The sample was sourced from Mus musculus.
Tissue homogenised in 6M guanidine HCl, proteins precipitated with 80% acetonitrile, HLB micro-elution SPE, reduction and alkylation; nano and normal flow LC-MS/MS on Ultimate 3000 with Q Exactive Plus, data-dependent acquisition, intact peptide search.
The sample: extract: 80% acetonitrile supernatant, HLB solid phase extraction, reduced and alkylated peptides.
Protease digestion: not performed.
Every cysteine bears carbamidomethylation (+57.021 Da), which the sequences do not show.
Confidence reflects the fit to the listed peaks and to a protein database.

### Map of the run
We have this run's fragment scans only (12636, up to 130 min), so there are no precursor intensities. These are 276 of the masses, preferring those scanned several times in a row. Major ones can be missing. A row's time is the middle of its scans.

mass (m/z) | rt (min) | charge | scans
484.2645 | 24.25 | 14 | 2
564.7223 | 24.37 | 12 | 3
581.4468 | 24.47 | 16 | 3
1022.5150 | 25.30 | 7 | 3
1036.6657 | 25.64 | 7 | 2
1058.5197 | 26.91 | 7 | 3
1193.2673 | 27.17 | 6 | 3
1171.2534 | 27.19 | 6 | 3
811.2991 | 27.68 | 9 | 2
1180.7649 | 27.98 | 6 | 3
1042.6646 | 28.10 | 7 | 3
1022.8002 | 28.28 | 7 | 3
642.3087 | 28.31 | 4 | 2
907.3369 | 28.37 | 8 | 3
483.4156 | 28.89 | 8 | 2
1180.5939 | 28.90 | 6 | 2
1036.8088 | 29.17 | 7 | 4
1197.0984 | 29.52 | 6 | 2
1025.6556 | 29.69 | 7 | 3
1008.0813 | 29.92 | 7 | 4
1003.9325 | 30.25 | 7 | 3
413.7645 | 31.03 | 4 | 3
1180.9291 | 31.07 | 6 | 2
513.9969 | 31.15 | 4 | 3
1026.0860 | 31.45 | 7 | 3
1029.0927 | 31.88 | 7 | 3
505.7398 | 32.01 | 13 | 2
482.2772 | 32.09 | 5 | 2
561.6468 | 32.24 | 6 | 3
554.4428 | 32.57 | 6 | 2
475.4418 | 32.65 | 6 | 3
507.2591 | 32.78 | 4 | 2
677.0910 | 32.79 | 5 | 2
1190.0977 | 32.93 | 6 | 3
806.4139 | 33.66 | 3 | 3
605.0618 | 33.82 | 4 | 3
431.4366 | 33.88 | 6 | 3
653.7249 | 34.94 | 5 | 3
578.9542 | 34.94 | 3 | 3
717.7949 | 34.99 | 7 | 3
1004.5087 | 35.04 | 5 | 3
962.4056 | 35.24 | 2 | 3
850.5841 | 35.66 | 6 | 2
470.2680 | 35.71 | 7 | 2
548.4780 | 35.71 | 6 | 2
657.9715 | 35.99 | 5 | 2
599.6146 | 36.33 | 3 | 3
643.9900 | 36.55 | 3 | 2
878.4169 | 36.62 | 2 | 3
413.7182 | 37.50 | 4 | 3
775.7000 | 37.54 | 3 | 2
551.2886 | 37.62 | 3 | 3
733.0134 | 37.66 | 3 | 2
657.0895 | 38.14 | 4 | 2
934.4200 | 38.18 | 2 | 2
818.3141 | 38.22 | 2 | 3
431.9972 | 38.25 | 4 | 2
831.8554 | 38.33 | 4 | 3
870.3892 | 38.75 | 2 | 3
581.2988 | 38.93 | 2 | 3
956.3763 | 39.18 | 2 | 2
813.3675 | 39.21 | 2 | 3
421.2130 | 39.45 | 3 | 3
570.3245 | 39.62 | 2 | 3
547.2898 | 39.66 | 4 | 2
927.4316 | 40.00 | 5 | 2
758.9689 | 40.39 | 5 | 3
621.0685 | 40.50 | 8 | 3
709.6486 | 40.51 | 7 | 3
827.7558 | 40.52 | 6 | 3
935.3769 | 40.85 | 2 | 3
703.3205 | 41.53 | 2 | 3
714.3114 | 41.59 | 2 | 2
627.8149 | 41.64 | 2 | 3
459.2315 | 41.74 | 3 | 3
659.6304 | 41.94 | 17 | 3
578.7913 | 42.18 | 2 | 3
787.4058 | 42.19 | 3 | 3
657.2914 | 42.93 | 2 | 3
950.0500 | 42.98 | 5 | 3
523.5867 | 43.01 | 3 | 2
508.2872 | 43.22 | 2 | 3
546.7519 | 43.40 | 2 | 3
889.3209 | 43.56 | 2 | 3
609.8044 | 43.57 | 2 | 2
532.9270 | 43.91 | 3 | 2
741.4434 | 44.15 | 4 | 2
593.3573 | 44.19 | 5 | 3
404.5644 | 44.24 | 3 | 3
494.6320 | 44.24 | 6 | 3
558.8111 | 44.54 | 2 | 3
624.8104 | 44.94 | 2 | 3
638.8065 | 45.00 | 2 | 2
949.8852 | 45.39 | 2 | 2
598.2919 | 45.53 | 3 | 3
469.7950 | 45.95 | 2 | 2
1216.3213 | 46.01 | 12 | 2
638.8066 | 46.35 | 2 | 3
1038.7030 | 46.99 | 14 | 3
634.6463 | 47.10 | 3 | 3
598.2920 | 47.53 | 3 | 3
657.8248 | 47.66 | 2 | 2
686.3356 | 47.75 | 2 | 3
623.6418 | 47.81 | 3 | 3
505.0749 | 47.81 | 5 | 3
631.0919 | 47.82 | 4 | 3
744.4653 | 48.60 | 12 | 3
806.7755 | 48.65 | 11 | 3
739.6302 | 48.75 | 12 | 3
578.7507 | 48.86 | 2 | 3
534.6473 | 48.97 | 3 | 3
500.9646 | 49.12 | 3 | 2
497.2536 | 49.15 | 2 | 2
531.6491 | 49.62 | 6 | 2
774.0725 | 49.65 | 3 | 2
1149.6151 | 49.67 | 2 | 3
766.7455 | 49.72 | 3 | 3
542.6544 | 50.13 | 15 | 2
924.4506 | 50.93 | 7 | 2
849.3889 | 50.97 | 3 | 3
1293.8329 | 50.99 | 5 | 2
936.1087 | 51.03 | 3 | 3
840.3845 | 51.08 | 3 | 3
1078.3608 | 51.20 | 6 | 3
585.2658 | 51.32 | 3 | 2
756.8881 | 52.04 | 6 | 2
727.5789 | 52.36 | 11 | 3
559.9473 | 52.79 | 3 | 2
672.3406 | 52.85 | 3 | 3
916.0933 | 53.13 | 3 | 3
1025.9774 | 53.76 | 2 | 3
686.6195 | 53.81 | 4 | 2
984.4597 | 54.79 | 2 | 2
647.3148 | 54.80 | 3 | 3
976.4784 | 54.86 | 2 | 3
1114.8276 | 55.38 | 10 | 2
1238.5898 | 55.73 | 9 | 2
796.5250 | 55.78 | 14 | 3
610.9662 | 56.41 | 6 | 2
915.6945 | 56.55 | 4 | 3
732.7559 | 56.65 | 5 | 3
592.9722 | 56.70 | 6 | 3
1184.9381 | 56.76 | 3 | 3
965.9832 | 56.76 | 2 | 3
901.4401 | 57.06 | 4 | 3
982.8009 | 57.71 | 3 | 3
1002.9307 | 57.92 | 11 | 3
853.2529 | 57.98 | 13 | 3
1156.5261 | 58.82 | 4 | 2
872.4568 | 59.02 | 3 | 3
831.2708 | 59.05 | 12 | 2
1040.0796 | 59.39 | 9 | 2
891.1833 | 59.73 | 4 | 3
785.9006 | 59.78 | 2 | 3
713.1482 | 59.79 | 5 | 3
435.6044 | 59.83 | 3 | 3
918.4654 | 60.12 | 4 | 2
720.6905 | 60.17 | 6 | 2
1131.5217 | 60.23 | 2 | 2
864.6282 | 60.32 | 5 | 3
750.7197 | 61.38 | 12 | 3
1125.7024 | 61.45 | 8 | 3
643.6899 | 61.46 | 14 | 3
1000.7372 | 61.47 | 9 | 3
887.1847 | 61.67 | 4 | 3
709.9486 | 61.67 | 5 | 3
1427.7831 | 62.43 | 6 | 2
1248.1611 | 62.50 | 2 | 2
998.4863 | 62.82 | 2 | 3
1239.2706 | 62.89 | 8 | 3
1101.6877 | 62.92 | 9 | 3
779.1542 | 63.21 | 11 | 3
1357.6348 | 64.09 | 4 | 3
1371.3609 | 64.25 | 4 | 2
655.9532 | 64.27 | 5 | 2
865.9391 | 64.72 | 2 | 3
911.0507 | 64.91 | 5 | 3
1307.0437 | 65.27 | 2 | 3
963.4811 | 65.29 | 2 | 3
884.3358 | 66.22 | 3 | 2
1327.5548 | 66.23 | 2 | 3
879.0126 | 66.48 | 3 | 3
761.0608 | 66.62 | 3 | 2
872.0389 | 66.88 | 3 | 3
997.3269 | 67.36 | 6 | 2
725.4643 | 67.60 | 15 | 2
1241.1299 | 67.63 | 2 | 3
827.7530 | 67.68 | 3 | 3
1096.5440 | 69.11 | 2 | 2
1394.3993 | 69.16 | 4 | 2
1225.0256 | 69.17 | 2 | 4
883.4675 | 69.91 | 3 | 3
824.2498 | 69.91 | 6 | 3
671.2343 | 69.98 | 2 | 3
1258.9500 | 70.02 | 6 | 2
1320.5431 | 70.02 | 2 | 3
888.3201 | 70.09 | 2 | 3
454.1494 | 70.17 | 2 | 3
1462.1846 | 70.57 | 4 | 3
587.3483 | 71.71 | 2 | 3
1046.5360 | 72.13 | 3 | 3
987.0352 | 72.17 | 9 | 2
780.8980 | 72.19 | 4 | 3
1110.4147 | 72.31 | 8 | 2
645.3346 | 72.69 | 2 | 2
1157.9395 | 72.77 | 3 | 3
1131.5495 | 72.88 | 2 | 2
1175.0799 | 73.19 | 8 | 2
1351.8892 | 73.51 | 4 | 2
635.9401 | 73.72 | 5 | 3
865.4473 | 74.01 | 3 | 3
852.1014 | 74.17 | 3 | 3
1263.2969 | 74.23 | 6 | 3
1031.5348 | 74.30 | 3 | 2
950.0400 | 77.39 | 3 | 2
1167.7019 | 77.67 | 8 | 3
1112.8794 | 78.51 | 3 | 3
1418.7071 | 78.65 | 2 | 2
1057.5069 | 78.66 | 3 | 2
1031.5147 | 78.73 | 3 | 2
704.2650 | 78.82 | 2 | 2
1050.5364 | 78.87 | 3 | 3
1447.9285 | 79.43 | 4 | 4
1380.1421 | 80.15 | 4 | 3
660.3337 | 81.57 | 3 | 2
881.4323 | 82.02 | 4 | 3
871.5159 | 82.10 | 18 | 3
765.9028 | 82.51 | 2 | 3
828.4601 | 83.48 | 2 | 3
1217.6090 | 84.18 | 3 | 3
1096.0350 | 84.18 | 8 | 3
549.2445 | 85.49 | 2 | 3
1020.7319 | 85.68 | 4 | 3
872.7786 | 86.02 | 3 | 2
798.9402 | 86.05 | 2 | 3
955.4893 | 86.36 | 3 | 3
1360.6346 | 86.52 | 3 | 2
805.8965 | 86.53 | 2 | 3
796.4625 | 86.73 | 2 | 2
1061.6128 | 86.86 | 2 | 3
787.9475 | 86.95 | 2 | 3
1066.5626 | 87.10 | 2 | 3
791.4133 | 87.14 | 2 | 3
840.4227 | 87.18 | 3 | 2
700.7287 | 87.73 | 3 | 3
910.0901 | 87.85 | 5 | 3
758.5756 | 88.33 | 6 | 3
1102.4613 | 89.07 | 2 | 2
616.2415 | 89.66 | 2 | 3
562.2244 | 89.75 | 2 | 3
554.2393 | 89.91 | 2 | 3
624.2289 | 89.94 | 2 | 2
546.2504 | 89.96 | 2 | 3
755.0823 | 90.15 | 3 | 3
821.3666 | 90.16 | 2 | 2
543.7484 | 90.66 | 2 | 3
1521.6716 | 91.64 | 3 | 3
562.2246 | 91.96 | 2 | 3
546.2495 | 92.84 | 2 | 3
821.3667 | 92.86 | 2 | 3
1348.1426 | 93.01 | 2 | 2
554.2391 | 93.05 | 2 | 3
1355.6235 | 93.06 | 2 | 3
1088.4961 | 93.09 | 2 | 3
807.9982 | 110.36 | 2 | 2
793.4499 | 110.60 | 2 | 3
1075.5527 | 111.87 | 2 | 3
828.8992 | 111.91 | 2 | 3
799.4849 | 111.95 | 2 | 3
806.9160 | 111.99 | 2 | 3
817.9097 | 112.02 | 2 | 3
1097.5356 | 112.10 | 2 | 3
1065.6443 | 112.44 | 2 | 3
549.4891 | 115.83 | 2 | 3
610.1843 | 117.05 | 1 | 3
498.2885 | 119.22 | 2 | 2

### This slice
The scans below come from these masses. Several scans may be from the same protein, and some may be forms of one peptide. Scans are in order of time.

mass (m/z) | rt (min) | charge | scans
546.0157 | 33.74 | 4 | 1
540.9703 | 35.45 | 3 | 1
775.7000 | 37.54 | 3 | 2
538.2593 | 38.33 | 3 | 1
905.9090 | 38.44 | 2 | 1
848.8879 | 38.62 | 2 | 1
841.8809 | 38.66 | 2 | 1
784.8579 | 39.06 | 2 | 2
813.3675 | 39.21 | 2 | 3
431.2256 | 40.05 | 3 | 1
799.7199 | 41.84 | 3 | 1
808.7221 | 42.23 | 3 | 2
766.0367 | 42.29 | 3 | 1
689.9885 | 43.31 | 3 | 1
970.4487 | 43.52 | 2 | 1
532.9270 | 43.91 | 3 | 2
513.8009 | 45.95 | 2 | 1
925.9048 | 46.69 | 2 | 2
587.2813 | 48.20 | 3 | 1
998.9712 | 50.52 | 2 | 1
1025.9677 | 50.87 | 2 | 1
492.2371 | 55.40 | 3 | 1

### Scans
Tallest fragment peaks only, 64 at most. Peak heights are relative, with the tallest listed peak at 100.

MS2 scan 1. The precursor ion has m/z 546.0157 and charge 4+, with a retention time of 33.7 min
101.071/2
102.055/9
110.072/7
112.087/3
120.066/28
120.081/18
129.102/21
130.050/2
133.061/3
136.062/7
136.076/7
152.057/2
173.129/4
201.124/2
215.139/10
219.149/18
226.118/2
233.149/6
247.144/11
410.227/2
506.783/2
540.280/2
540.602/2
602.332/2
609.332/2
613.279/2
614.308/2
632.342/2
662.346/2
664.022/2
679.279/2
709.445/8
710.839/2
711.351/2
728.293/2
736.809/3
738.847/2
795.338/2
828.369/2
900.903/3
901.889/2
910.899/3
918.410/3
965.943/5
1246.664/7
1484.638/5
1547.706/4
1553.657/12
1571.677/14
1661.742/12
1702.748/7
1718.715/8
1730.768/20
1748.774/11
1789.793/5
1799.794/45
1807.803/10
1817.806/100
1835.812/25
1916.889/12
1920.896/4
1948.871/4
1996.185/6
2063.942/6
Fragment ions:
- y1, 120.066
- y2, 233.149
- b2, 247.144
- b10 2+, 613.279
- b13 2+, 738.847
- b14, 1547.706
- b16, 1661.742
- b17, 1748.774
- b18, 1835.812
- b18 2+, 918.410
- b19, 1948.871
- y1-H2O, 102.055
- y2-H2O, 215.139
- y19-H2O, 1916.889
- y20-H2O, 2063.942
- b17-H2O, 1730.768
- b18-H2O, 1817.806
- b19-H2O 2+, 965.943
- a2, 219.149
- a19, 1920.896
- internal SI-CO, 173.129
- internal SI, 201.124
- immonium Q, 101.071
- immonium H, 110.072
- immonium R-NH3, 112.087
- immonium F, 120.081
Best candidate: VFVDNHDNQRGHGAGGSSILT [strong]

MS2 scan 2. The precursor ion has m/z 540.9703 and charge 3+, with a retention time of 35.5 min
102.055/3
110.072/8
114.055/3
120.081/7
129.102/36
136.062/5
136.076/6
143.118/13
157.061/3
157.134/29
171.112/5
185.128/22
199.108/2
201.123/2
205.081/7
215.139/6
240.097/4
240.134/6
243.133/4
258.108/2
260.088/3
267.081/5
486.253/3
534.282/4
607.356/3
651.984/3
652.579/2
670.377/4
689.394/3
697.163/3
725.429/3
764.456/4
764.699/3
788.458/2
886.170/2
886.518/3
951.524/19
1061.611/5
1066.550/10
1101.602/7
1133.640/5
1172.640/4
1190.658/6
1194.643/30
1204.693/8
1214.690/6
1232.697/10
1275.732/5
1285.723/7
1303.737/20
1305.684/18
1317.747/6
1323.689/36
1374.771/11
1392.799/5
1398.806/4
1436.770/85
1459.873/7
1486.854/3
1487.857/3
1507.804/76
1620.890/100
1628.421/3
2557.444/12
Fragment ions:
- y2, 205.081
- y6, 689.394
- y7, 788.458
- y8, 951.524
- y9, 1066.550
- y10, 1194.643
- y11, 1323.689
- y12, 1436.770
- y13, 1507.804
- b2, 185.128
- b6, 670.377
- b11, 1317.747
- b13, 1487.857
- y11-H2O, 1305.684
- b12-H2O, 1398.806
- a2, 157.134
- precursor, 1620.890
- internal VA-CO, 143.118
- internal VA, 171.112
- internal LE-CO, 215.139
- internal LE, 243.133
- internal LEKD, 486.253
- immonium E, 102.055
- immonium Y, 136.076
Best candidate: LALEKDYVRTKVAD [very strong]

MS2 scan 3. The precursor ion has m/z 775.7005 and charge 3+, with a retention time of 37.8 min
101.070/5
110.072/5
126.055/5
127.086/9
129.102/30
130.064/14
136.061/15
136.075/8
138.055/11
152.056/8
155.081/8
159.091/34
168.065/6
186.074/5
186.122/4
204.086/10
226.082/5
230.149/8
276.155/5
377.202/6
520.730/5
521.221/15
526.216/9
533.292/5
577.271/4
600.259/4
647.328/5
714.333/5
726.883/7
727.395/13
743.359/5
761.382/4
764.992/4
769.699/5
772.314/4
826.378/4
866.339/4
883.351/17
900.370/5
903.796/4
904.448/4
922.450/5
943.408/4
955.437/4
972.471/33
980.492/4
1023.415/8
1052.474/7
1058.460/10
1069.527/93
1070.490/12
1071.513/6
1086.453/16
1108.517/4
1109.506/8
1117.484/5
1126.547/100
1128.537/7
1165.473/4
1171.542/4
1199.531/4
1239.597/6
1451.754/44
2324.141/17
Fragment ions:
- y2, 276.155
- y3, 377.202
- y5, 533.292
- y6, 647.328
- y7, 761.382
- y9, 972.471
- y10, 1069.527
- y11, 1126.547
- b8, 900.370
- b9, 1086.453
- b10, 1199.531
- y7-H2O, 743.359
- y9-NH3, 955.437
- y11-NH3, 1109.506
- b2-NH3, 226.082
- b5-NH3, 526.216
- b8-NH3, 883.351
- a1, 101.070
- a9, 1058.460
- a10, 1171.542
- precursor-H2O 3+, 769.699
- internal GP-CO, 127.086
- internal GP, 155.081
- internal GK, 186.122
- internal TK, 230.149
- immonium W, 159.091
Best candidate: QNGKDQNDWIGPPNNNGVTKE [very strong]

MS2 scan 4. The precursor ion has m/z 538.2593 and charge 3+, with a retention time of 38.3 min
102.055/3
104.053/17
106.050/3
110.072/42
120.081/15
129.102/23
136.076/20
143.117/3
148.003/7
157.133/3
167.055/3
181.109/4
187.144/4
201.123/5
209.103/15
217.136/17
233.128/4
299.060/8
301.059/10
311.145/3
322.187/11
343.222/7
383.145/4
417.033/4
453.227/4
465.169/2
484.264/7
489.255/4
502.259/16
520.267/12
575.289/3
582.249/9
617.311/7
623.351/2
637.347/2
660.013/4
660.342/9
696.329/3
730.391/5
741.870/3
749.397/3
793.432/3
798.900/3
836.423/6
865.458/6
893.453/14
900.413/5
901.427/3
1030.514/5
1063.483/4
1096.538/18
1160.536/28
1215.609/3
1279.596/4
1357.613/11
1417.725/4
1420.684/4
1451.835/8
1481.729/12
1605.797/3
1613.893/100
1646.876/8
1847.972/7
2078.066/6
Fragment ions:
- y1, 106.050
- y6, 696.329
- y8, 900.413
- y9, 1063.483
- y10, 1160.536
- y13, 1481.729
- b4, 453.227
- b12, 1420.684
- y8-CH4SO, 836.423
- y10-CH4SO, 1096.538
- y11-H2O, 1279.596
- y13-CH4SO, 1417.725
- a2, 217.136
- internal LAH, 322.187
- immonium M, 104.053
- immonium H, 110.072
- immonium F, 120.081
- immonium Y, 136.076
Best candidate: MLAHPYGFTRVM[Oxidation]SS [very strong]

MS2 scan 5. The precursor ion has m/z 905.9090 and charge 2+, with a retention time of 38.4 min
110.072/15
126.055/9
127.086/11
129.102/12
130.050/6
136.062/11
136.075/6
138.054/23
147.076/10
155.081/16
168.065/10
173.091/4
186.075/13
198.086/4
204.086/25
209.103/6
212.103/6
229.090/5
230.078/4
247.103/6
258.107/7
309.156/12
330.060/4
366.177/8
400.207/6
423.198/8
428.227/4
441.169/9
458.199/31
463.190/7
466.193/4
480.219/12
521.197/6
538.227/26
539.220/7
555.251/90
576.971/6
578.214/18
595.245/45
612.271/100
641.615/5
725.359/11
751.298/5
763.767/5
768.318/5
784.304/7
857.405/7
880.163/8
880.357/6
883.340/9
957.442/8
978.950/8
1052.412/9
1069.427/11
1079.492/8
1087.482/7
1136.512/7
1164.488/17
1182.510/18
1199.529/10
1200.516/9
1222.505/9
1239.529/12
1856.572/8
Relative to scan 3, the neutral mass is about 514.28 Da lighter. Shared peaks include scan 3's b10. Shifted by that mass: that scan's y7 to 247.103 (y2 here), y9 to 458.199 (y4 here), y10 to 555.251 (y5 here), y11 to 612.271 (y6 here).
Fragment ions:
- y2, 247.103
- y4, 458.199
- y5, 555.251
- y6, 612.271
- y7, 725.359
- b4, 428.227
- b10, 1199.529
- y2-NH3, 230.078
- y4-NH3, 441.169
- y5-NH3, 538.227
- y6-NH3, 595.245
- b7-NH3, 768.318
- b9-NH3, 1069.427
- b10-NH3, 1182.510
- b11-NH3, 1239.529
- internal GP-CO, 127.086
- internal GP, 155.081
- internal PN, 212.103
- internal PPN, 309.156
- internal GPPN, 366.177
- internal PPNN, 423.198
Best candidate: QNGKDQNDWIGPPNNN [strong]

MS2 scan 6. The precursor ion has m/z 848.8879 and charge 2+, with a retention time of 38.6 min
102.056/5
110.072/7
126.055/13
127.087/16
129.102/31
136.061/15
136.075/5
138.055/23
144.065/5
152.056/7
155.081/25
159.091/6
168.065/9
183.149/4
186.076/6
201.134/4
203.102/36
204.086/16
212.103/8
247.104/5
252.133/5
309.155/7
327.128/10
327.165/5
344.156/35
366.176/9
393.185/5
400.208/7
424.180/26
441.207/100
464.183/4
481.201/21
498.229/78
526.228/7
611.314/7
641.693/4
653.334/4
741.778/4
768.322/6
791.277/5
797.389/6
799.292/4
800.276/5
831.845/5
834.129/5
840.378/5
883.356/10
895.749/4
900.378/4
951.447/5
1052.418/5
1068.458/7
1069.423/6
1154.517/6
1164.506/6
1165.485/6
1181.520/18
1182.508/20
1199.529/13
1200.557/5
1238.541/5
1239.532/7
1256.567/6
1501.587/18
Compared with scan 5, the neutral mass is about 114.04 Da lighter. Recurring here: that scan's b10 and y2. Shifted by that mass: that scan's y4 to 344.156 (y3 here), y5 to 441.207 (y4 here), y6 to 498.229 (y5 here), y7 to 611.314 (y6 here).
Fragment ions:
- y2, 247.104
- y3, 344.156
- y4, 441.207
- y5, 498.229
- y6, 611.314
- y7, 797.389
- y10, 1154.517
- b7 2+, 393.185
- b8, 900.378
- b10, 1199.529
- b11, 1256.567
- y3-NH3, 327.128
- y4-NH3, 424.180
- y5-NH3, 481.201
- b5-NH3, 526.228
- b7-NH3, 768.322
- b8-NH3, 883.356
- b9-H2O, 1068.458
- b9-NH3, 1069.423
- b10-H2O, 1181.520
- b10-NH3, 1182.508
- b11-H2O, 1238.541
- b11-NH3, 1239.532
- precursor-NH3 2+, 840.378
- internal GP-CO, 127.087
- internal GP, 155.081
- internal PN, 212.103
- internal GPP, 252.133
- internal PPN, 309.155
- internal GPPN, 366.176
- immonium W, 159.091
Best candidate: QNGKDQNDWIGPPNN [very strong]

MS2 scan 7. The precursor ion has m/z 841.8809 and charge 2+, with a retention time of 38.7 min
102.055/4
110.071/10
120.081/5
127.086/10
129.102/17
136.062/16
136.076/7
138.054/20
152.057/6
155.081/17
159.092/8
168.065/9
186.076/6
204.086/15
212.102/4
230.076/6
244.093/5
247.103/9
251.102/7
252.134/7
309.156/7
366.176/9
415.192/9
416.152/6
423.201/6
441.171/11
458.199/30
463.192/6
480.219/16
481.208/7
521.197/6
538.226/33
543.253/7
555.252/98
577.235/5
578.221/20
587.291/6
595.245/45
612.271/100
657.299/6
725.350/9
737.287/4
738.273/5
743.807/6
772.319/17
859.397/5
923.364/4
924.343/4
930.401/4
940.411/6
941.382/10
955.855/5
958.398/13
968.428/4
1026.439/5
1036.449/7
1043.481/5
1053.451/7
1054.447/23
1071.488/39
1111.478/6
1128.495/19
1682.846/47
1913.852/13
Compared with scan 5, the neutral mass is about 128.06 Da lighter. The peaks in common include scan 5's y2, y4, y5, y6 and y7. Shifted by that mass: that scan's b10 to 1071.488 (b9 here).
Fragment ions:
- y2, 247.103
- y4, 458.199
- y5, 555.252
- y6, 612.271
- y7, 725.350
- b4, 415.192
- b5, 543.253
- b6, 657.299
- b7, 772.319
- b8, 958.398
- b9, 1071.488
- b10, 1128.495
- y2-NH3, 230.076
- y4-NH3, 441.171
- y5-NH3, 538.226
- y6-NH3, 595.245
- b8-NH3, 941.382
- b9-NH3, 1054.447
- b10-NH3, 1111.478
- a8, 930.401
- a9, 1043.481
- internal GP-CO, 127.086
- internal GP, 155.081
- internal PN, 212.102
- internal DQ, 244.093
- internal GPP, 252.134
- internal PPN, 309.156
- internal GPPN, 366.176
- internal NDW, 416.152
- internal PPNN, 423.201
- immonium W, 159.092
Best candidate: NGKDQNDWIGPPNNN [very strong]

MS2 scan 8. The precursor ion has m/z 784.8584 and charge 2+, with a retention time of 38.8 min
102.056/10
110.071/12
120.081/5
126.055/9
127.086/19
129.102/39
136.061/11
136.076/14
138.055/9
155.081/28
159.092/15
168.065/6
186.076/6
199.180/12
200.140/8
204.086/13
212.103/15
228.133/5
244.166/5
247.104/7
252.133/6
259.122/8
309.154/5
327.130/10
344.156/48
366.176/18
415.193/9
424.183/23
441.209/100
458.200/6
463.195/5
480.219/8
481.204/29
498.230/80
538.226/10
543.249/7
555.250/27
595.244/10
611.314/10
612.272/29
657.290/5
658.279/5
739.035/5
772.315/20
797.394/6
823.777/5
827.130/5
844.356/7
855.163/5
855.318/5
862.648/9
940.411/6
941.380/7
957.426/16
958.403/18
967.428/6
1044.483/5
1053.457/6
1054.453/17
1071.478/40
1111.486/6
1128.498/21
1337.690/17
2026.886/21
Relative to scan 7, the neutral mass is about 114.05 Da lighter. Shared peaks include scan 7's b4, b5, b6, b7, b8, b9, b10 and y2. Shifted by that mass: that scan's y4 to 344.156 (y3 here), y5 to 441.209 (y4 here), y6 to 498.230 (y5 here), y7 to 611.314 (y6 here).
Fragment ions:
- y2, 247.104
- y3, 344.156
- y4, 441.209
- y5, 498.230
- y6, 611.314
- y7, 797.394
- b4, 415.193
- b5, 543.249
- b6, 657.290
- b7, 772.315
- b8, 958.403
- b9, 1071.478
- b10, 1128.498
- y3-NH3, 327.130
- y4-NH3, 424.183
- y5-NH3, 481.204
- b8-NH3, 941.380
- b9-H2O, 1053.457
- b9-NH3, 1054.453
- b10-NH3, 1111.486
- internal GP-CO, 127.086
- internal GP, 155.081
- internal PN, 212.103
- internal GPP, 252.133
- internal PPN, 309.154
- internal GPPN, 366.176
- immonium W, 159.092
Best candidate: NGKDQNDWIGPPNN [very strong]

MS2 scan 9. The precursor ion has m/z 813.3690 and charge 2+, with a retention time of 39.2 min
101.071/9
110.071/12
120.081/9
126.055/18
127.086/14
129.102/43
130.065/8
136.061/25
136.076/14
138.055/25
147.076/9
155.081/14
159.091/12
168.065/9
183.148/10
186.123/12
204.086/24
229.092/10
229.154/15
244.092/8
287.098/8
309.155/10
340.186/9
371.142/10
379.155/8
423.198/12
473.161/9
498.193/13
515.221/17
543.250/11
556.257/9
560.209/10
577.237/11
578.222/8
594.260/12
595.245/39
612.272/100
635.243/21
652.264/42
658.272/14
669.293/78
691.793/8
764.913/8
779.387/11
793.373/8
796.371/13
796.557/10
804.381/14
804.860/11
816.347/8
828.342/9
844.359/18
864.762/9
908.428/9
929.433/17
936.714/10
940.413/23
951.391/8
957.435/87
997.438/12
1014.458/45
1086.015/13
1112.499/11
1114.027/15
Fragment ions:
- y5, 515.221
- y6, 612.272
- y7, 669.293
- b2, 186.123
- b5, 543.250
- b6, 658.272
- b7, 844.359
- b8, 957.435
- b9, 1014.458
- b10 2+, 556.257
- y3-NH3, 287.098
- y5-NH3, 498.193
- y6-NH3, 595.245
- y7-NH3, 652.264
- b8-NH3, 940.413
- b9-NH3, 997.438
- precursor-NH3 2+, 804.860
- internal GP-CO, 127.086
- internal GP, 155.081
- internal NN, 229.092
- internal DQ, 244.092
- internal PPN, 309.155
- internal PPNN, 423.198
- internal DQND, 473.161
- immonium Q, 101.071
- immonium W, 159.091
Best candidate: GKDQNDWIGPPNNNG [very strong]

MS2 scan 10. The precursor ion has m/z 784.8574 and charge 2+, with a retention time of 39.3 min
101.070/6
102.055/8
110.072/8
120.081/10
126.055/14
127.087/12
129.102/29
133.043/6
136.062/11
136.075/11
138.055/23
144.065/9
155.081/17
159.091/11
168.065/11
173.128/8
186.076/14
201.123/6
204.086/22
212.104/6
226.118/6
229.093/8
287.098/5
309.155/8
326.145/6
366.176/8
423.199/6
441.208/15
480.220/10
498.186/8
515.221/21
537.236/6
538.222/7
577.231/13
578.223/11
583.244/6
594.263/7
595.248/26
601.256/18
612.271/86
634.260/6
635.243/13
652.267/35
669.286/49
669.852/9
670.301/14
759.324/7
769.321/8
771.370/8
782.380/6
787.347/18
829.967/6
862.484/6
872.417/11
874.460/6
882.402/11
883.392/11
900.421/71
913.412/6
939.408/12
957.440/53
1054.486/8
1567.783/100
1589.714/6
Against scan 9, the neutral mass is about 57.02 Da lighter. The peaks in common include that scan's y5, y6 and y7. Moved by the same mass: that scan's b6 to 601.256 (b5 here), b7 to 787.347 (b6 here), b8 to 900.421 (b7 here), b9 to 957.440 (b8 here).
Fragment ions:
- y5, 515.221
- y6, 612.271
- y7, 669.286
- y8, 782.380
- b5, 601.256
- b6, 787.347
- b7, 900.421
- b8, 957.440
- b9, 1054.486
- y3-NH3, 287.098
- y5-NH3, 498.186
- y6-NH3, 595.248
- y7-NH3, 652.267
- b2-H2O, 226.118
- b5-H2O, 583.244
- b6-H2O, 769.321
- b7-H2O, 882.402
- b7-NH3, 883.392
- internal GP-CO, 127.087
- internal GP, 155.081
- internal PN, 212.104
- internal NN, 229.093
- internal PPN, 309.155
- internal PNN, 326.145
- internal GPPN, 366.176
- internal PPNN, 423.199
- immonium Q, 101.070
- immonium W, 159.091
Best candidate: KDQNDWIGPPNNNG [strong]

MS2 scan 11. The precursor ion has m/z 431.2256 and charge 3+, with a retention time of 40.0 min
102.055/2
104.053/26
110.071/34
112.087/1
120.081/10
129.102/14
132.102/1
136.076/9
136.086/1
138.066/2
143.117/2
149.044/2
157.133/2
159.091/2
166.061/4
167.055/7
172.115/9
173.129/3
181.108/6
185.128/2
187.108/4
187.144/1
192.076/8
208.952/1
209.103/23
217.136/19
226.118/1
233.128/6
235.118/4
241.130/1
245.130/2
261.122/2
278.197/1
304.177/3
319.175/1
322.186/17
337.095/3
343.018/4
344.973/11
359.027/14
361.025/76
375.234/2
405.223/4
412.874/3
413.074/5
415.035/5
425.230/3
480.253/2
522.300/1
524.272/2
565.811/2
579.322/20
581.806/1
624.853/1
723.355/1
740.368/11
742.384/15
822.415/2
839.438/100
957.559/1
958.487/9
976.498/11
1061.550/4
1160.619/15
Relative to scan 4, the neutral mass is about 321.10 Da lighter. Shifted by that mass: scan 4's y6 to 375.234 (y3 here), y8 to 579.322 (y5 here), y9 to 742.384 (y6 here), y10 to 839.438 (y7 here), y13 to 1160.619 (y10 here).
Fragment ions:
- y3, 375.234
- y4, 522.300
- y5, 579.322
- y6, 742.384
- y7, 839.438
- y8, 976.498
- y9 2+, 524.272
- y10, 1160.619
- b2, 245.130
- y7-NH3, 822.415
- y8-H2O, 958.487
- a2, 217.136
- internal LA-CO, 157.133
- internal AH-CO, 181.108
- internal LA, 185.128
- internal AH, 209.103
- internal PY-CO, 233.128
- internal HP, 235.118
- internal PY, 261.122
- internal LAH, 322.186
- internal FTR, 405.223
- immonium M, 104.053
- immonium H, 110.071
- immonium R-NH3, 112.087
- immonium F, 120.081
- immonium Y, 136.076
Best candidate: MLAHPYGFTRV [very strong]

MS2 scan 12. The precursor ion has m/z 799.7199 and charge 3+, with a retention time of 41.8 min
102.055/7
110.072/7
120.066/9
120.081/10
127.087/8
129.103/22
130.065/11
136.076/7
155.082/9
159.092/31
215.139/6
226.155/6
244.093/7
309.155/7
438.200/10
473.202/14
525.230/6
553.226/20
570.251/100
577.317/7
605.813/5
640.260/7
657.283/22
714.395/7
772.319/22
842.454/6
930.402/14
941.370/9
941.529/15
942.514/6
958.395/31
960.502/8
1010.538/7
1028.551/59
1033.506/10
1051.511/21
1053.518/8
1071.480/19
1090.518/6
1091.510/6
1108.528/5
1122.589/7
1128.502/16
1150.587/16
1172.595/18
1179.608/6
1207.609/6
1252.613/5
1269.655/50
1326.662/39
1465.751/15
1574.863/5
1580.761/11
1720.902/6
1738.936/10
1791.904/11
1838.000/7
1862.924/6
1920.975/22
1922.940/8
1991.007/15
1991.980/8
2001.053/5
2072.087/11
Against scan 7, the neutral mass is about 714.39 Da heavier. Recurring here: scan 7's b7, b8, b9 and b10. Moved by the same mass: scan 7's y4 to 1172.595 (y11 here), y5 to 1269.655 (y12 here), y6 to 1326.662 (y13 here).
Fragment ions:
- y1, 120.066
- y5, 577.317
- y11, 1172.595
- y12, 1269.655
- y13, 1326.662
- b6, 657.283
- b7, 772.319
- b8, 958.395
- b9, 1071.480
- b10, 1128.502
- y1-H2O, 102.055
- y12-NH3, 1252.613
- b6-NH3, 640.260
- b8-NH3, 941.370
- a8, 930.402
- internal PPN, 309.155
- immonium W, 159.092
Best candidate: NGKDQNDWIGPPNNNGVTKEVT [strong]

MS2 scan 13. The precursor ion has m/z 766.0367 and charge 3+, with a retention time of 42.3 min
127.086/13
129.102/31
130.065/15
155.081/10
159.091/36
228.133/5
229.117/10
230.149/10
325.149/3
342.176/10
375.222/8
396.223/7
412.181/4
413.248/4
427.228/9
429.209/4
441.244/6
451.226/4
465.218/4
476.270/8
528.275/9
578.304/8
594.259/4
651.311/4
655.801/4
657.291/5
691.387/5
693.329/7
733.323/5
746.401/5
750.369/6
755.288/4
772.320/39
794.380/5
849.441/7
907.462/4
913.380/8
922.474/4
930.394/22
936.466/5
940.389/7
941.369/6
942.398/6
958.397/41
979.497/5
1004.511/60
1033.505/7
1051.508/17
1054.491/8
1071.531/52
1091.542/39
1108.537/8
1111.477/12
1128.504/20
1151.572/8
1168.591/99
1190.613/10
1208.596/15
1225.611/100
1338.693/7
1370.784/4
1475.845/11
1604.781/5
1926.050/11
Compared with scan 12, the neutral mass is about 101.05 Da lighter. Recurring here: that scan's b6, b7, b8 and b10. Moved by the same mass: scan 12's y5 to 476.270 (y4 here), y11 to 1071.531 (y10 here), y12 to 1168.591 (y11 here), y13 to 1225.611 (y12 here).
Fragment ions:
- y3, 375.222
- y4, 476.270
- y7, 746.401
- y10, 1071.531
- y11, 1168.591
- y12, 1225.611
- y13, 1338.693
- b6, 657.291
- b7, 772.320
- b8, 958.397
- b10, 1128.504
- y2-H2O, 229.117
- y11-NH3, 1151.572
- y12-NH3, 1208.596
- y19-NH3 2+, 1054.491
- b7-NH3, 755.288
- b8-H2O, 940.389
- b8-NH3, 941.369
- b10-NH3, 1111.477
- internal GP-CO, 127.086
- internal GP, 155.081
- internal TK, 230.149
- internal GKDQ, 429.209
- internal PPNNNG, 594.259
- immonium W, 159.091
Best candidate: NGKDQNDWIGPPNNNGVTKEV [very strong]
Further peaks fit a co-eluting peptide: GGVQVSPPNENVVVH (2+), giving b4 342.176, b5 441.244, b6 528.275, y8 907.462, y9 1004.511, y10 1091.542, y11 1190.613

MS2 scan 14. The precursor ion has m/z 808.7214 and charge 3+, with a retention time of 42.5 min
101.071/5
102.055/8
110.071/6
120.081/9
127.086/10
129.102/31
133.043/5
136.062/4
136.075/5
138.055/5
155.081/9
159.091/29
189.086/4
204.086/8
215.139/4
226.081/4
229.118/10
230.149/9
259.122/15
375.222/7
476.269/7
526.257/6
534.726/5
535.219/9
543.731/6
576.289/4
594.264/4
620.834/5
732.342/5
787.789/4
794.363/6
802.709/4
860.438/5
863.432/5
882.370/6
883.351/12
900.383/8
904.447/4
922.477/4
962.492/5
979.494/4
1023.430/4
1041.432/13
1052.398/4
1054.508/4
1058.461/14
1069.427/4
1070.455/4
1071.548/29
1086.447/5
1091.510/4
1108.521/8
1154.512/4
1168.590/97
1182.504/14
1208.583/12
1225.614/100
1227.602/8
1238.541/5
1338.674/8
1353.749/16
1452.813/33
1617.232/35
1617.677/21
Compared with scan 3, the neutral mass is about 99.06 Da heavier. The peaks in common include that scan's b8 and b9. Shifted by that mass: that scan's y2 to 375.222 (y3 here), y3 to 476.269 (y4 here), y7 to 860.438 (y8 here), y9 to 1071.548 (y10 here), y10 to 1168.590 (y11 here).
Fragment ions:
- y3, 375.222
- y4, 476.269
- y8, 860.438
- y10, 1071.548
- y11, 1168.590
- y12, 1225.614
- y20 2+, 1091.510
- b8, 900.383
- b9, 1086.447
- b9 2+, 543.731
- y2-H2O, 229.118
- y10-NH3, 1054.508
- y11-NH3 2+, 576.289
- y12-NH3, 1208.583
- b2-NH3, 226.081
- b8-H2O, 882.370
- b8-NH3, 883.351
- b9-NH3, 1069.427
- b9-H2O 2+, 534.726
- b9-NH3 2+, 535.219
- b10-NH3, 1182.504
- b11-H2O, 1238.541
- a1, 101.071
- a9, 1058.461
- precursor-H2O 3+, 802.709
- internal GP-CO, 127.086
- internal GP, 155.081
- internal TK, 230.149
- internal PPNNNG, 594.264
- immonium E, 102.055
- immonium W, 159.091
Best candidate: QNGKDQNDWIGPPNNNGVTKEV [strong]

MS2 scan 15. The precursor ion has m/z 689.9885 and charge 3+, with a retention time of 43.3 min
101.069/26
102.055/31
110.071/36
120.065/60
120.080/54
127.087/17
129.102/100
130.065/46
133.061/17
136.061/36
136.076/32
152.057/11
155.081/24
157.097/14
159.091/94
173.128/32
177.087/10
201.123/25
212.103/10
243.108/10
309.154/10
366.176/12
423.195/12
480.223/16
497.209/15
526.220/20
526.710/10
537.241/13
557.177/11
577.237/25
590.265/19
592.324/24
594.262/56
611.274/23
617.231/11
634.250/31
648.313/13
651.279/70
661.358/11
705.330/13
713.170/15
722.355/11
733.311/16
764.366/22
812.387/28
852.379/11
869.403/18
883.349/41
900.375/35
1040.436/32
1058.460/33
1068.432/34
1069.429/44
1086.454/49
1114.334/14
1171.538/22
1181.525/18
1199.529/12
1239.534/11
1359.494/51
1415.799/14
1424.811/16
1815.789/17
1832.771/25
Compared with scan 3, the neutral mass is about 257.14 Da lighter. Recurring here: scan 3's b8, b9 and b10. Moved by the same mass: that scan's y3 to 120.065 (y1 here), y10 to 812.387 (y8 here), y11 to 869.403 (y9 here).
Fragment ions:
- y1, 120.065
- y8, 812.387
- y9, 869.403
- b2, 243.108
- b8, 900.375
- b9, 1086.454
- b10, 1199.529
- y1-H2O, 102.055
- y2-H2O, 201.123
- y9-NH3, 852.379
- b5-NH3, 526.220
- b8-NH3, 883.349
- b9-H2O, 1068.432
- b9-NH3, 1069.429
- b10-H2O, 1181.525
- b11-NH3, 1239.534
- b17-NH3, 1832.771
- a1, 101.069
- a9, 1058.460
- a10, 1171.538
- internal PPN, 309.154
- internal GPPN, 366.176
- internal PPNN, 423.195
- internal PNNNG, 497.209
- internal PPNNN, 537.241
- internal PPNNNG, 594.262
- immonium W, 159.091
Best candidate: QNGKDQNDWIGPPNNNGVT [strong]

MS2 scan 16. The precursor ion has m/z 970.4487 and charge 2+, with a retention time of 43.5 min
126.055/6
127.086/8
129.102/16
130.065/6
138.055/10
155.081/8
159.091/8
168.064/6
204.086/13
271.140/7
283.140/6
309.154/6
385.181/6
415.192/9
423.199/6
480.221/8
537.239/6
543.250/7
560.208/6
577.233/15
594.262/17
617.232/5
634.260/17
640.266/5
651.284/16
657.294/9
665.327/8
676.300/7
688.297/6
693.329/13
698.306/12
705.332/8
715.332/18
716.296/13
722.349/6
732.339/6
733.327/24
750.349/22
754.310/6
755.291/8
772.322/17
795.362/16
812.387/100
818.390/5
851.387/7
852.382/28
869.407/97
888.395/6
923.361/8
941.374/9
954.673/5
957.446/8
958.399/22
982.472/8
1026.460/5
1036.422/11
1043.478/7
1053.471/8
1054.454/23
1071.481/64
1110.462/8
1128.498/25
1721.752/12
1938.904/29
Against scan 15, this peptide measures about 128.06 Da lighter. The peaks in common include that scan's y8 and y9. Shifted by that mass: that scan's b8 to 772.322 (b7 here), b9 to 958.399 (b8 here), b10 to 1071.481 (b9 here).
Fragment ions:
- y7, 715.332
- y8, 812.387
- y9, 869.407
- b4, 415.192
- b5, 543.250
- b6, 657.294
- b7, 772.322
- b8, 958.399
- b9, 1071.481
- b10, 1128.498
- b16, 1721.752
- y7-NH3, 698.306
- y8-NH3, 795.362
- y9-NH3, 852.382
- b3-NH3, 283.140
- b6-NH3, 640.266
- b7-H2O, 754.310
- b7-NH3, 755.291
- b8-NH3, 941.374
- b9-H2O, 1053.471
- b9-NH3, 1054.454
- internal GP-CO, 127.086
- internal GP, 155.081
- internal NGV, 271.140
- internal PPN, 309.154
- internal NNGV, 385.181
- internal PPNN, 423.199
- internal PPNNN, 537.239
- internal PPNNNG, 594.262
- immonium W, 159.091
Best candidate: NGKDQNDWIGPPNNNGVT [very strong]

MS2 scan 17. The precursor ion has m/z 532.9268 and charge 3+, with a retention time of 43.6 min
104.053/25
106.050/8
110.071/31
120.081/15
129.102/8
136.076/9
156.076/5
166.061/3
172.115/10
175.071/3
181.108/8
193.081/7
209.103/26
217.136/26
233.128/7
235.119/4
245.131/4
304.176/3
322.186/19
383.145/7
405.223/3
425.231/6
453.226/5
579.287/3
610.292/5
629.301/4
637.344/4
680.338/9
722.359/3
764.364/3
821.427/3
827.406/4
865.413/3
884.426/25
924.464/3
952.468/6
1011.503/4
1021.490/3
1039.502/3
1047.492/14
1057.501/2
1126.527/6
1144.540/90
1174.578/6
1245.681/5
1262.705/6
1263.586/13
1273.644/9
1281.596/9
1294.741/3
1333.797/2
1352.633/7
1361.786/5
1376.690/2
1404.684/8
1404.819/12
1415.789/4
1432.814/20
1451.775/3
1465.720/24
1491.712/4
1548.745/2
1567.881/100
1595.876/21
Relative to scan 4, the neutral mass is about 16.00 Da lighter. Shared peaks include that scan's b4 and y1. Shifted by that mass: scan 4's b12 to 1404.684, y6 to 680.338, y8 to 884.426, y9 to 1047.492, y10 to 1144.540.
Fragment ions:
- y1, 106.050
- y2, 193.081
- y5, 579.287
- y6, 680.338
- y7, 827.406
- y8, 884.426
- y9, 1047.492
- y10, 1144.540
- y11, 1281.596
- y12, 1352.633
- y13, 1465.720
- b2, 245.131
- b4, 453.226
- b10, 1174.578
- b11, 1273.644
- b12, 1404.684
- b13, 1491.712
- y2-H2O, 175.071
- y10-H2O, 1126.527
- y11-H2O, 1263.586
- a2, 217.136
- a4, 425.231
- a12, 1376.690
- internal AH-CO, 181.108
- internal AH, 209.103
- internal HP, 235.119
- internal LAH, 322.186
- internal FTR, 405.223
- internal PYGFTR, 722.359
- immonium M, 104.053
- immonium H, 110.071
- immonium F, 120.081
- immonium Y, 136.076
Best candidate: MLAHPYGFTRVMSS [very strong]

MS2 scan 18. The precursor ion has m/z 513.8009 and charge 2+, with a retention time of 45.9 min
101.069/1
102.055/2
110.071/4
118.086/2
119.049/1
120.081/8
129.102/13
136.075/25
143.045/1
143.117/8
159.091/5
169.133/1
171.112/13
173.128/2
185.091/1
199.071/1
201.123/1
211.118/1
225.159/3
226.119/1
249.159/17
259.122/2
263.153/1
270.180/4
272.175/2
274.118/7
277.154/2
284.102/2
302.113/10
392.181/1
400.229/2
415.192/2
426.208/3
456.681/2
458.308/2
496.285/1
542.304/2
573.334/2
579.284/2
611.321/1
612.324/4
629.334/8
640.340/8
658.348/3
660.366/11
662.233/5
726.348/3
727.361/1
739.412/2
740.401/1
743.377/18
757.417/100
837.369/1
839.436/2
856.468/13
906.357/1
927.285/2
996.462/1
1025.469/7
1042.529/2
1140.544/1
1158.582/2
Fragment ions:
- y1, 118.086
- y4, 458.308
- y5, 573.334
- y6, 660.366
- y7, 757.417
- b2, 171.112
- b3, 270.180
- y7-H2O, 739.412
- a2, 143.117
- internal PSDRAL, 640.340
Best candidate: GLVPSDRALV [very strong]

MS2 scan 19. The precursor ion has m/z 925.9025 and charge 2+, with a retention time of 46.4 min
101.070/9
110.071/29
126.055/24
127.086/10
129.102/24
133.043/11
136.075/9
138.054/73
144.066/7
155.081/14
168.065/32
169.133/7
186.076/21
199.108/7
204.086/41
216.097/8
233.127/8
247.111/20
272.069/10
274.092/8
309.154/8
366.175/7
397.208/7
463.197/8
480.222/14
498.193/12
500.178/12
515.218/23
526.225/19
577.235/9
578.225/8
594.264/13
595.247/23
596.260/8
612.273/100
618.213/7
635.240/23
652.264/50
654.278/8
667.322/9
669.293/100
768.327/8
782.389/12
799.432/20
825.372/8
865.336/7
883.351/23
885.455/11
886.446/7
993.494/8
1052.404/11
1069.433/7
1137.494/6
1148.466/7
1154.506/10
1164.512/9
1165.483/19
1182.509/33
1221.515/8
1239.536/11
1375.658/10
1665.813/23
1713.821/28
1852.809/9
Compared with scan 9, the neutral mass is about 225.07 Da heavier. Shared peaks include that scan's y5, y6 and y7. Shifted by that mass: scan 9's b5 to 768.327 (b7 here), b6 to 883.351 (b8 here), b7 to 1069.433 (b9 here), b8 to 1182.509 (b10 here), b9 to 1239.536 (b11 here).
Fragment ions:
- y5, 515.218
- y6, 612.273
- y7, 669.293
- y8, 782.389
- b5, 526.225
- b6, 654.278
- b7, 768.327
- b8, 883.351
- b9, 1069.433
- b10, 1182.509
- b11, 1239.536
- y5-NH3, 498.193
- y6-NH3, 595.247
- y7-NH3, 652.264
- b8-H2O, 865.336
- b9-NH3, 1052.404
- b10-H2O, 1164.512
- b10-NH3, 1165.483
- b11-H2O, 1221.515
- internal GP-CO, 127.086
- internal GP, 155.081
- internal PPN, 309.154
- internal GPPN, 366.175
- immonium Q, 101.070
Best candidate: [Gln->pyro-Glu]-QNGKDQNDWIGPPNNNG [very strong]

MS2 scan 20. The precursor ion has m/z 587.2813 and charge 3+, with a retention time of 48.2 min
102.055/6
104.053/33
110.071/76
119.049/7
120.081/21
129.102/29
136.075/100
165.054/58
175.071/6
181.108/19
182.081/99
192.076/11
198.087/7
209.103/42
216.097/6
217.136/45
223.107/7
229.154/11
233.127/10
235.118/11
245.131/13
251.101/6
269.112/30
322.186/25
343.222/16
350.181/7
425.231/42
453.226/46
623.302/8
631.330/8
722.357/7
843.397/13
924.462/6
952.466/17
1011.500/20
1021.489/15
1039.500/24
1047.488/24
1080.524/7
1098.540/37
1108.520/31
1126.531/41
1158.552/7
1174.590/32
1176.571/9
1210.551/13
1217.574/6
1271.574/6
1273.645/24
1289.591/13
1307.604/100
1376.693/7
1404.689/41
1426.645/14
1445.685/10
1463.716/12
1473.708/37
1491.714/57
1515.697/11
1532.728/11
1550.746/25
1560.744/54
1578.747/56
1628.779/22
Against scan 17, this peptide measures about 163.06 Da heavier. The peaks in common include scan 17's b2, b4, b11, b12 and b13. Shifted by that mass: scan 17's y1 to 269.112 (y2 here), y6 to 843.397 (y7 here), y8 to 1047.488 (y9 here), y9 to 1210.551 (y10 here), y10 to 1307.604 (y11 here).
Fragment ions:
- y1, 182.081
- y2, 269.112
- y7, 843.397
- y9, 1047.488
- y10, 1210.551
- y11, 1307.604
- y13, 1515.697
- y14, 1628.779
- b2, 245.131
- b4, 453.226
- b11, 1273.645
- b12, 1404.689
- b13, 1491.714
- b14, 1578.747
- y2-H2O, 251.101
- y11-H2O, 1289.591
- y12-H2O, 1426.645
- b13-H2O, 1473.708
- b14-H2O, 1560.744
- a2, 217.136
- a4, 425.231
- a12, 1376.693
- a13, 1463.716
- a14, 1550.746
- internal SS, 175.071
- internal AH-CO, 181.108
- internal AH, 209.103
- internal HP, 235.118
- internal LAH, 322.186
- internal PYGFTR, 722.357
- immonium M, 104.053
- immonium H, 110.071
- immonium F, 120.081
- immonium Y, 136.075
Best candidate: MLAHPYGFTRVMSSY [very strong]

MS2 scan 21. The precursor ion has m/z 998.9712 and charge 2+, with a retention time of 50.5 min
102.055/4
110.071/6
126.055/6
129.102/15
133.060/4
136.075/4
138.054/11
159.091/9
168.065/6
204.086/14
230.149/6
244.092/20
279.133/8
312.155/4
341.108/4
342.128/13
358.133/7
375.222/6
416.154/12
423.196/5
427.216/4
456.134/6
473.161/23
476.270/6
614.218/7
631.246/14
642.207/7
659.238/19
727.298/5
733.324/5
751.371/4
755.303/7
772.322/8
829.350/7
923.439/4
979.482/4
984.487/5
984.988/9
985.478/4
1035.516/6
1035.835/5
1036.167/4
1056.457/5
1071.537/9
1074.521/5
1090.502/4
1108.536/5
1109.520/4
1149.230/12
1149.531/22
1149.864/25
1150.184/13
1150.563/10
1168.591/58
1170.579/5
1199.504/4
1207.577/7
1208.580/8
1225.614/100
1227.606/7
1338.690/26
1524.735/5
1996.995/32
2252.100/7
Relative to scan 13, this peptide measures about 299.16 Da lighter. Recurring here: that scan's y3, y4, y10, y11, y12 and y13. Shifted by that mass: that scan's b6 to 358.133 (b3 here), b7 to 473.161 (b4 here), b8 to 659.238 (b5 here), b10 to 829.350 (b7 here).
Fragment ions:
- y3, 375.222
- y4, 476.270
- y10, 1071.537
- y11, 1168.591
- y12, 1225.614
- y13, 1338.690
- b2, 244.092
- b3, 358.133
- b4, 473.161
- b5, 659.238
- b6, 772.322
- b7, 829.350
- y12-NH3, 1208.580
- b3-NH3, 341.108
- b4-NH3, 456.134
- b5-NH3, 642.207
- a5, 631.246
- internal TK, 230.149
- internal NDW, 416.154
- internal PPNN, 423.196
- immonium E, 102.055
- immonium W, 159.091
Best candidate: DQNDWIGPPNNNGVTKEV [very strong]

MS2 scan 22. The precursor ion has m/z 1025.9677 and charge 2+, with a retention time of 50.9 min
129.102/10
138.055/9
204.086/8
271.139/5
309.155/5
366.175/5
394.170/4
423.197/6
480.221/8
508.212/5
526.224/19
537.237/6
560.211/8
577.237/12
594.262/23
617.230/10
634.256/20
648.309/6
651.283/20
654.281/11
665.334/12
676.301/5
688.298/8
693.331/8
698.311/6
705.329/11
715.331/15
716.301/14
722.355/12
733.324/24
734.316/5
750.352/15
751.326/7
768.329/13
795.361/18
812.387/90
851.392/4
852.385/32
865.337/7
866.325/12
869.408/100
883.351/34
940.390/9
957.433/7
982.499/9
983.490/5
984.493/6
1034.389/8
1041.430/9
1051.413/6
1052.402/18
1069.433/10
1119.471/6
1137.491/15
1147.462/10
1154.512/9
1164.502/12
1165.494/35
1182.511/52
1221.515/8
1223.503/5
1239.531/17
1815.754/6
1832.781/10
Relative to scan 15, this peptide measures about 17.02 Da lighter. Recurring here: that scan's y8 and y9. Moved by the same mass: scan 15's b8 to 883.351, b9 to 1069.433, b10 to 1182.511.
Fragment ions:
- y7, 715.331
- y8, 812.387
- y9, 869.408
- y10, 982.499
- b5, 526.224
- b6, 654.281
- b7, 768.329
- b8, 883.351
- b9, 1069.433
- b10, 1182.511
- b11, 1239.531
- b17, 1832.781
- y7-NH3, 698.311
- y8-NH3, 795.361
- y9-H2O, 851.392
- y9-NH3, 852.385
- b4-NH3, 394.170
- b5-H2O, 508.212
- b8-H2O, 865.337
- b8-NH3, 866.325
- b9-H2O, 1051.413
- b9-NH3, 1052.402
- b10-H2O, 1164.502
- b10-NH3, 1165.494
- b11-H2O, 1221.515
- b17-NH3, 1815.754
- b18-H2O 2+, 957.433
- a9, 1041.430
- a10, 1154.512
- internal NGV, 271.139
- internal PPN, 309.155
- internal GPPN, 366.175
- internal PPNN, 423.197
- internal PPNNN, 537.237
- internal PPNNNG, 594.262
Best candidate: [Gln->pyro-Glu]-QNGKDQNDWIGPPNNNGVT [very strong]

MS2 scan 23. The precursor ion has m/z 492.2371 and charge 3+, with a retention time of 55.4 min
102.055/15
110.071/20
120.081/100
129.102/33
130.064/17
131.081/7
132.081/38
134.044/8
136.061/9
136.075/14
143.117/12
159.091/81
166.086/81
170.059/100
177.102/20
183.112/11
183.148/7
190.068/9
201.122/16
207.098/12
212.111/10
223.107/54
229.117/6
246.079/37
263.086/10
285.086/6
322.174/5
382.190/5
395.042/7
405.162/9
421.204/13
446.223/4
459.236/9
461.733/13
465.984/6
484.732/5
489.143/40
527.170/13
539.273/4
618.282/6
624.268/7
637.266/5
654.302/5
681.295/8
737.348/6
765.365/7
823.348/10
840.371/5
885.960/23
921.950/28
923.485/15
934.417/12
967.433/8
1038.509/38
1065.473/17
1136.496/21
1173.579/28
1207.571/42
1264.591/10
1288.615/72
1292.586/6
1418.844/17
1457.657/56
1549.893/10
Fragment ions:
- y1, 166.086
- y2, 223.107
- y3, 322.174
- y10, 1173.579
- y11, 1288.615
- b6, 823.348
- b7-NH3, 934.417
- b8-NH3, 1065.473
- b9-NH3, 1136.496
- b10-NH3 2+, 618.282
- b11-NH3, 1292.586
- immonium F, 120.081
- immonium Y, 136.075
- immonium W, 159.091
Best candidate: WDARMYKMAVGF [very strong]

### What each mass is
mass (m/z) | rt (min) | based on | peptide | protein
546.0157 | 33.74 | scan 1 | VFVDNHDNQRGHGAGGSSILT | Amy2a5
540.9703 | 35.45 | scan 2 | LALEKDYVRTKVAD | Amy2a5 (or a close relative)
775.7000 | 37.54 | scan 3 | QNGKDQNDWIGPPNNNGVTKE | Amy2a5
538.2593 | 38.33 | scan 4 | MLAHPYGFTRVM[Oxidation]SS | Amy2a5 (or a close relative)
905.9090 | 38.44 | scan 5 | QNGKDQNDWIGPPNNN | Amy2a5
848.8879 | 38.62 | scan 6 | QNGKDQNDWIGPPNN | Amy2a5
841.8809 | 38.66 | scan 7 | NGKDQNDWIGPPNNN | Amy2a5
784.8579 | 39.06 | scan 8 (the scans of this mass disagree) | NGKDQNDWIGPPNN | Amy2a5
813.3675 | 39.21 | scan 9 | GKDQNDWIGPPNNNG | Amy2a5
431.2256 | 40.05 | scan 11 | MLAHPYGFTRV | Amy2a5 (or a close relative)
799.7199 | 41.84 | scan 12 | NGKDQNDWIGPPNNNGVTKEVT | Amy2a5
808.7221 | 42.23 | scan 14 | QNGKDQNDWIGPPNNNGVTKEV | Amy2a5
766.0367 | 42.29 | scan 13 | NGKDQNDWIGPPNNNGVTKEV | Amy2a5
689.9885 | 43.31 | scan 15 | QNGKDQNDWIGPPNNNGVT | Amy2a5
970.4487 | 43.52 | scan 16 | NGKDQNDWIGPPNNNGVT | Amy2a5
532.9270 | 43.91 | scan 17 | MLAHPYGFTRVMSS | Amy2a5 (or a close relative)
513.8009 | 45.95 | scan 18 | GLVPSDRALV | Amy2a5
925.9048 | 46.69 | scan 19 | [Gln->pyro-Glu]-QNGKDQNDWIGPPNNNG | Amy2a5
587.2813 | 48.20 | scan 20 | MLAHPYGFTRVMSSY | Amy2a5 (or a close relative)
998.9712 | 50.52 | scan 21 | DQNDWIGPPNNNGVTKEV | Amy2a5
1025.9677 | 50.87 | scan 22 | [Gln->pyro-Glu]-QNGKDQNDWIGPPNNNGVT | Amy2a5
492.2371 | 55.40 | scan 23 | WDARMYKMAVGF | Amy2a5

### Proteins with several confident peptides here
- Scans 1, 2, 3, 4, 5, 6, 7, 8, 9, 10, 11, 12, 13, 14, 15, 16, 17, 18, 19, 20, 21, 22 and 23: 21 peptides of Pancreatic alpha-amylase 2a5 (Amy2a5, P00688). These scans cover residues 180-193, 297-326, 328-354 and 361-383 of its 508 residues. 4 of the peptides could also come from a close relative.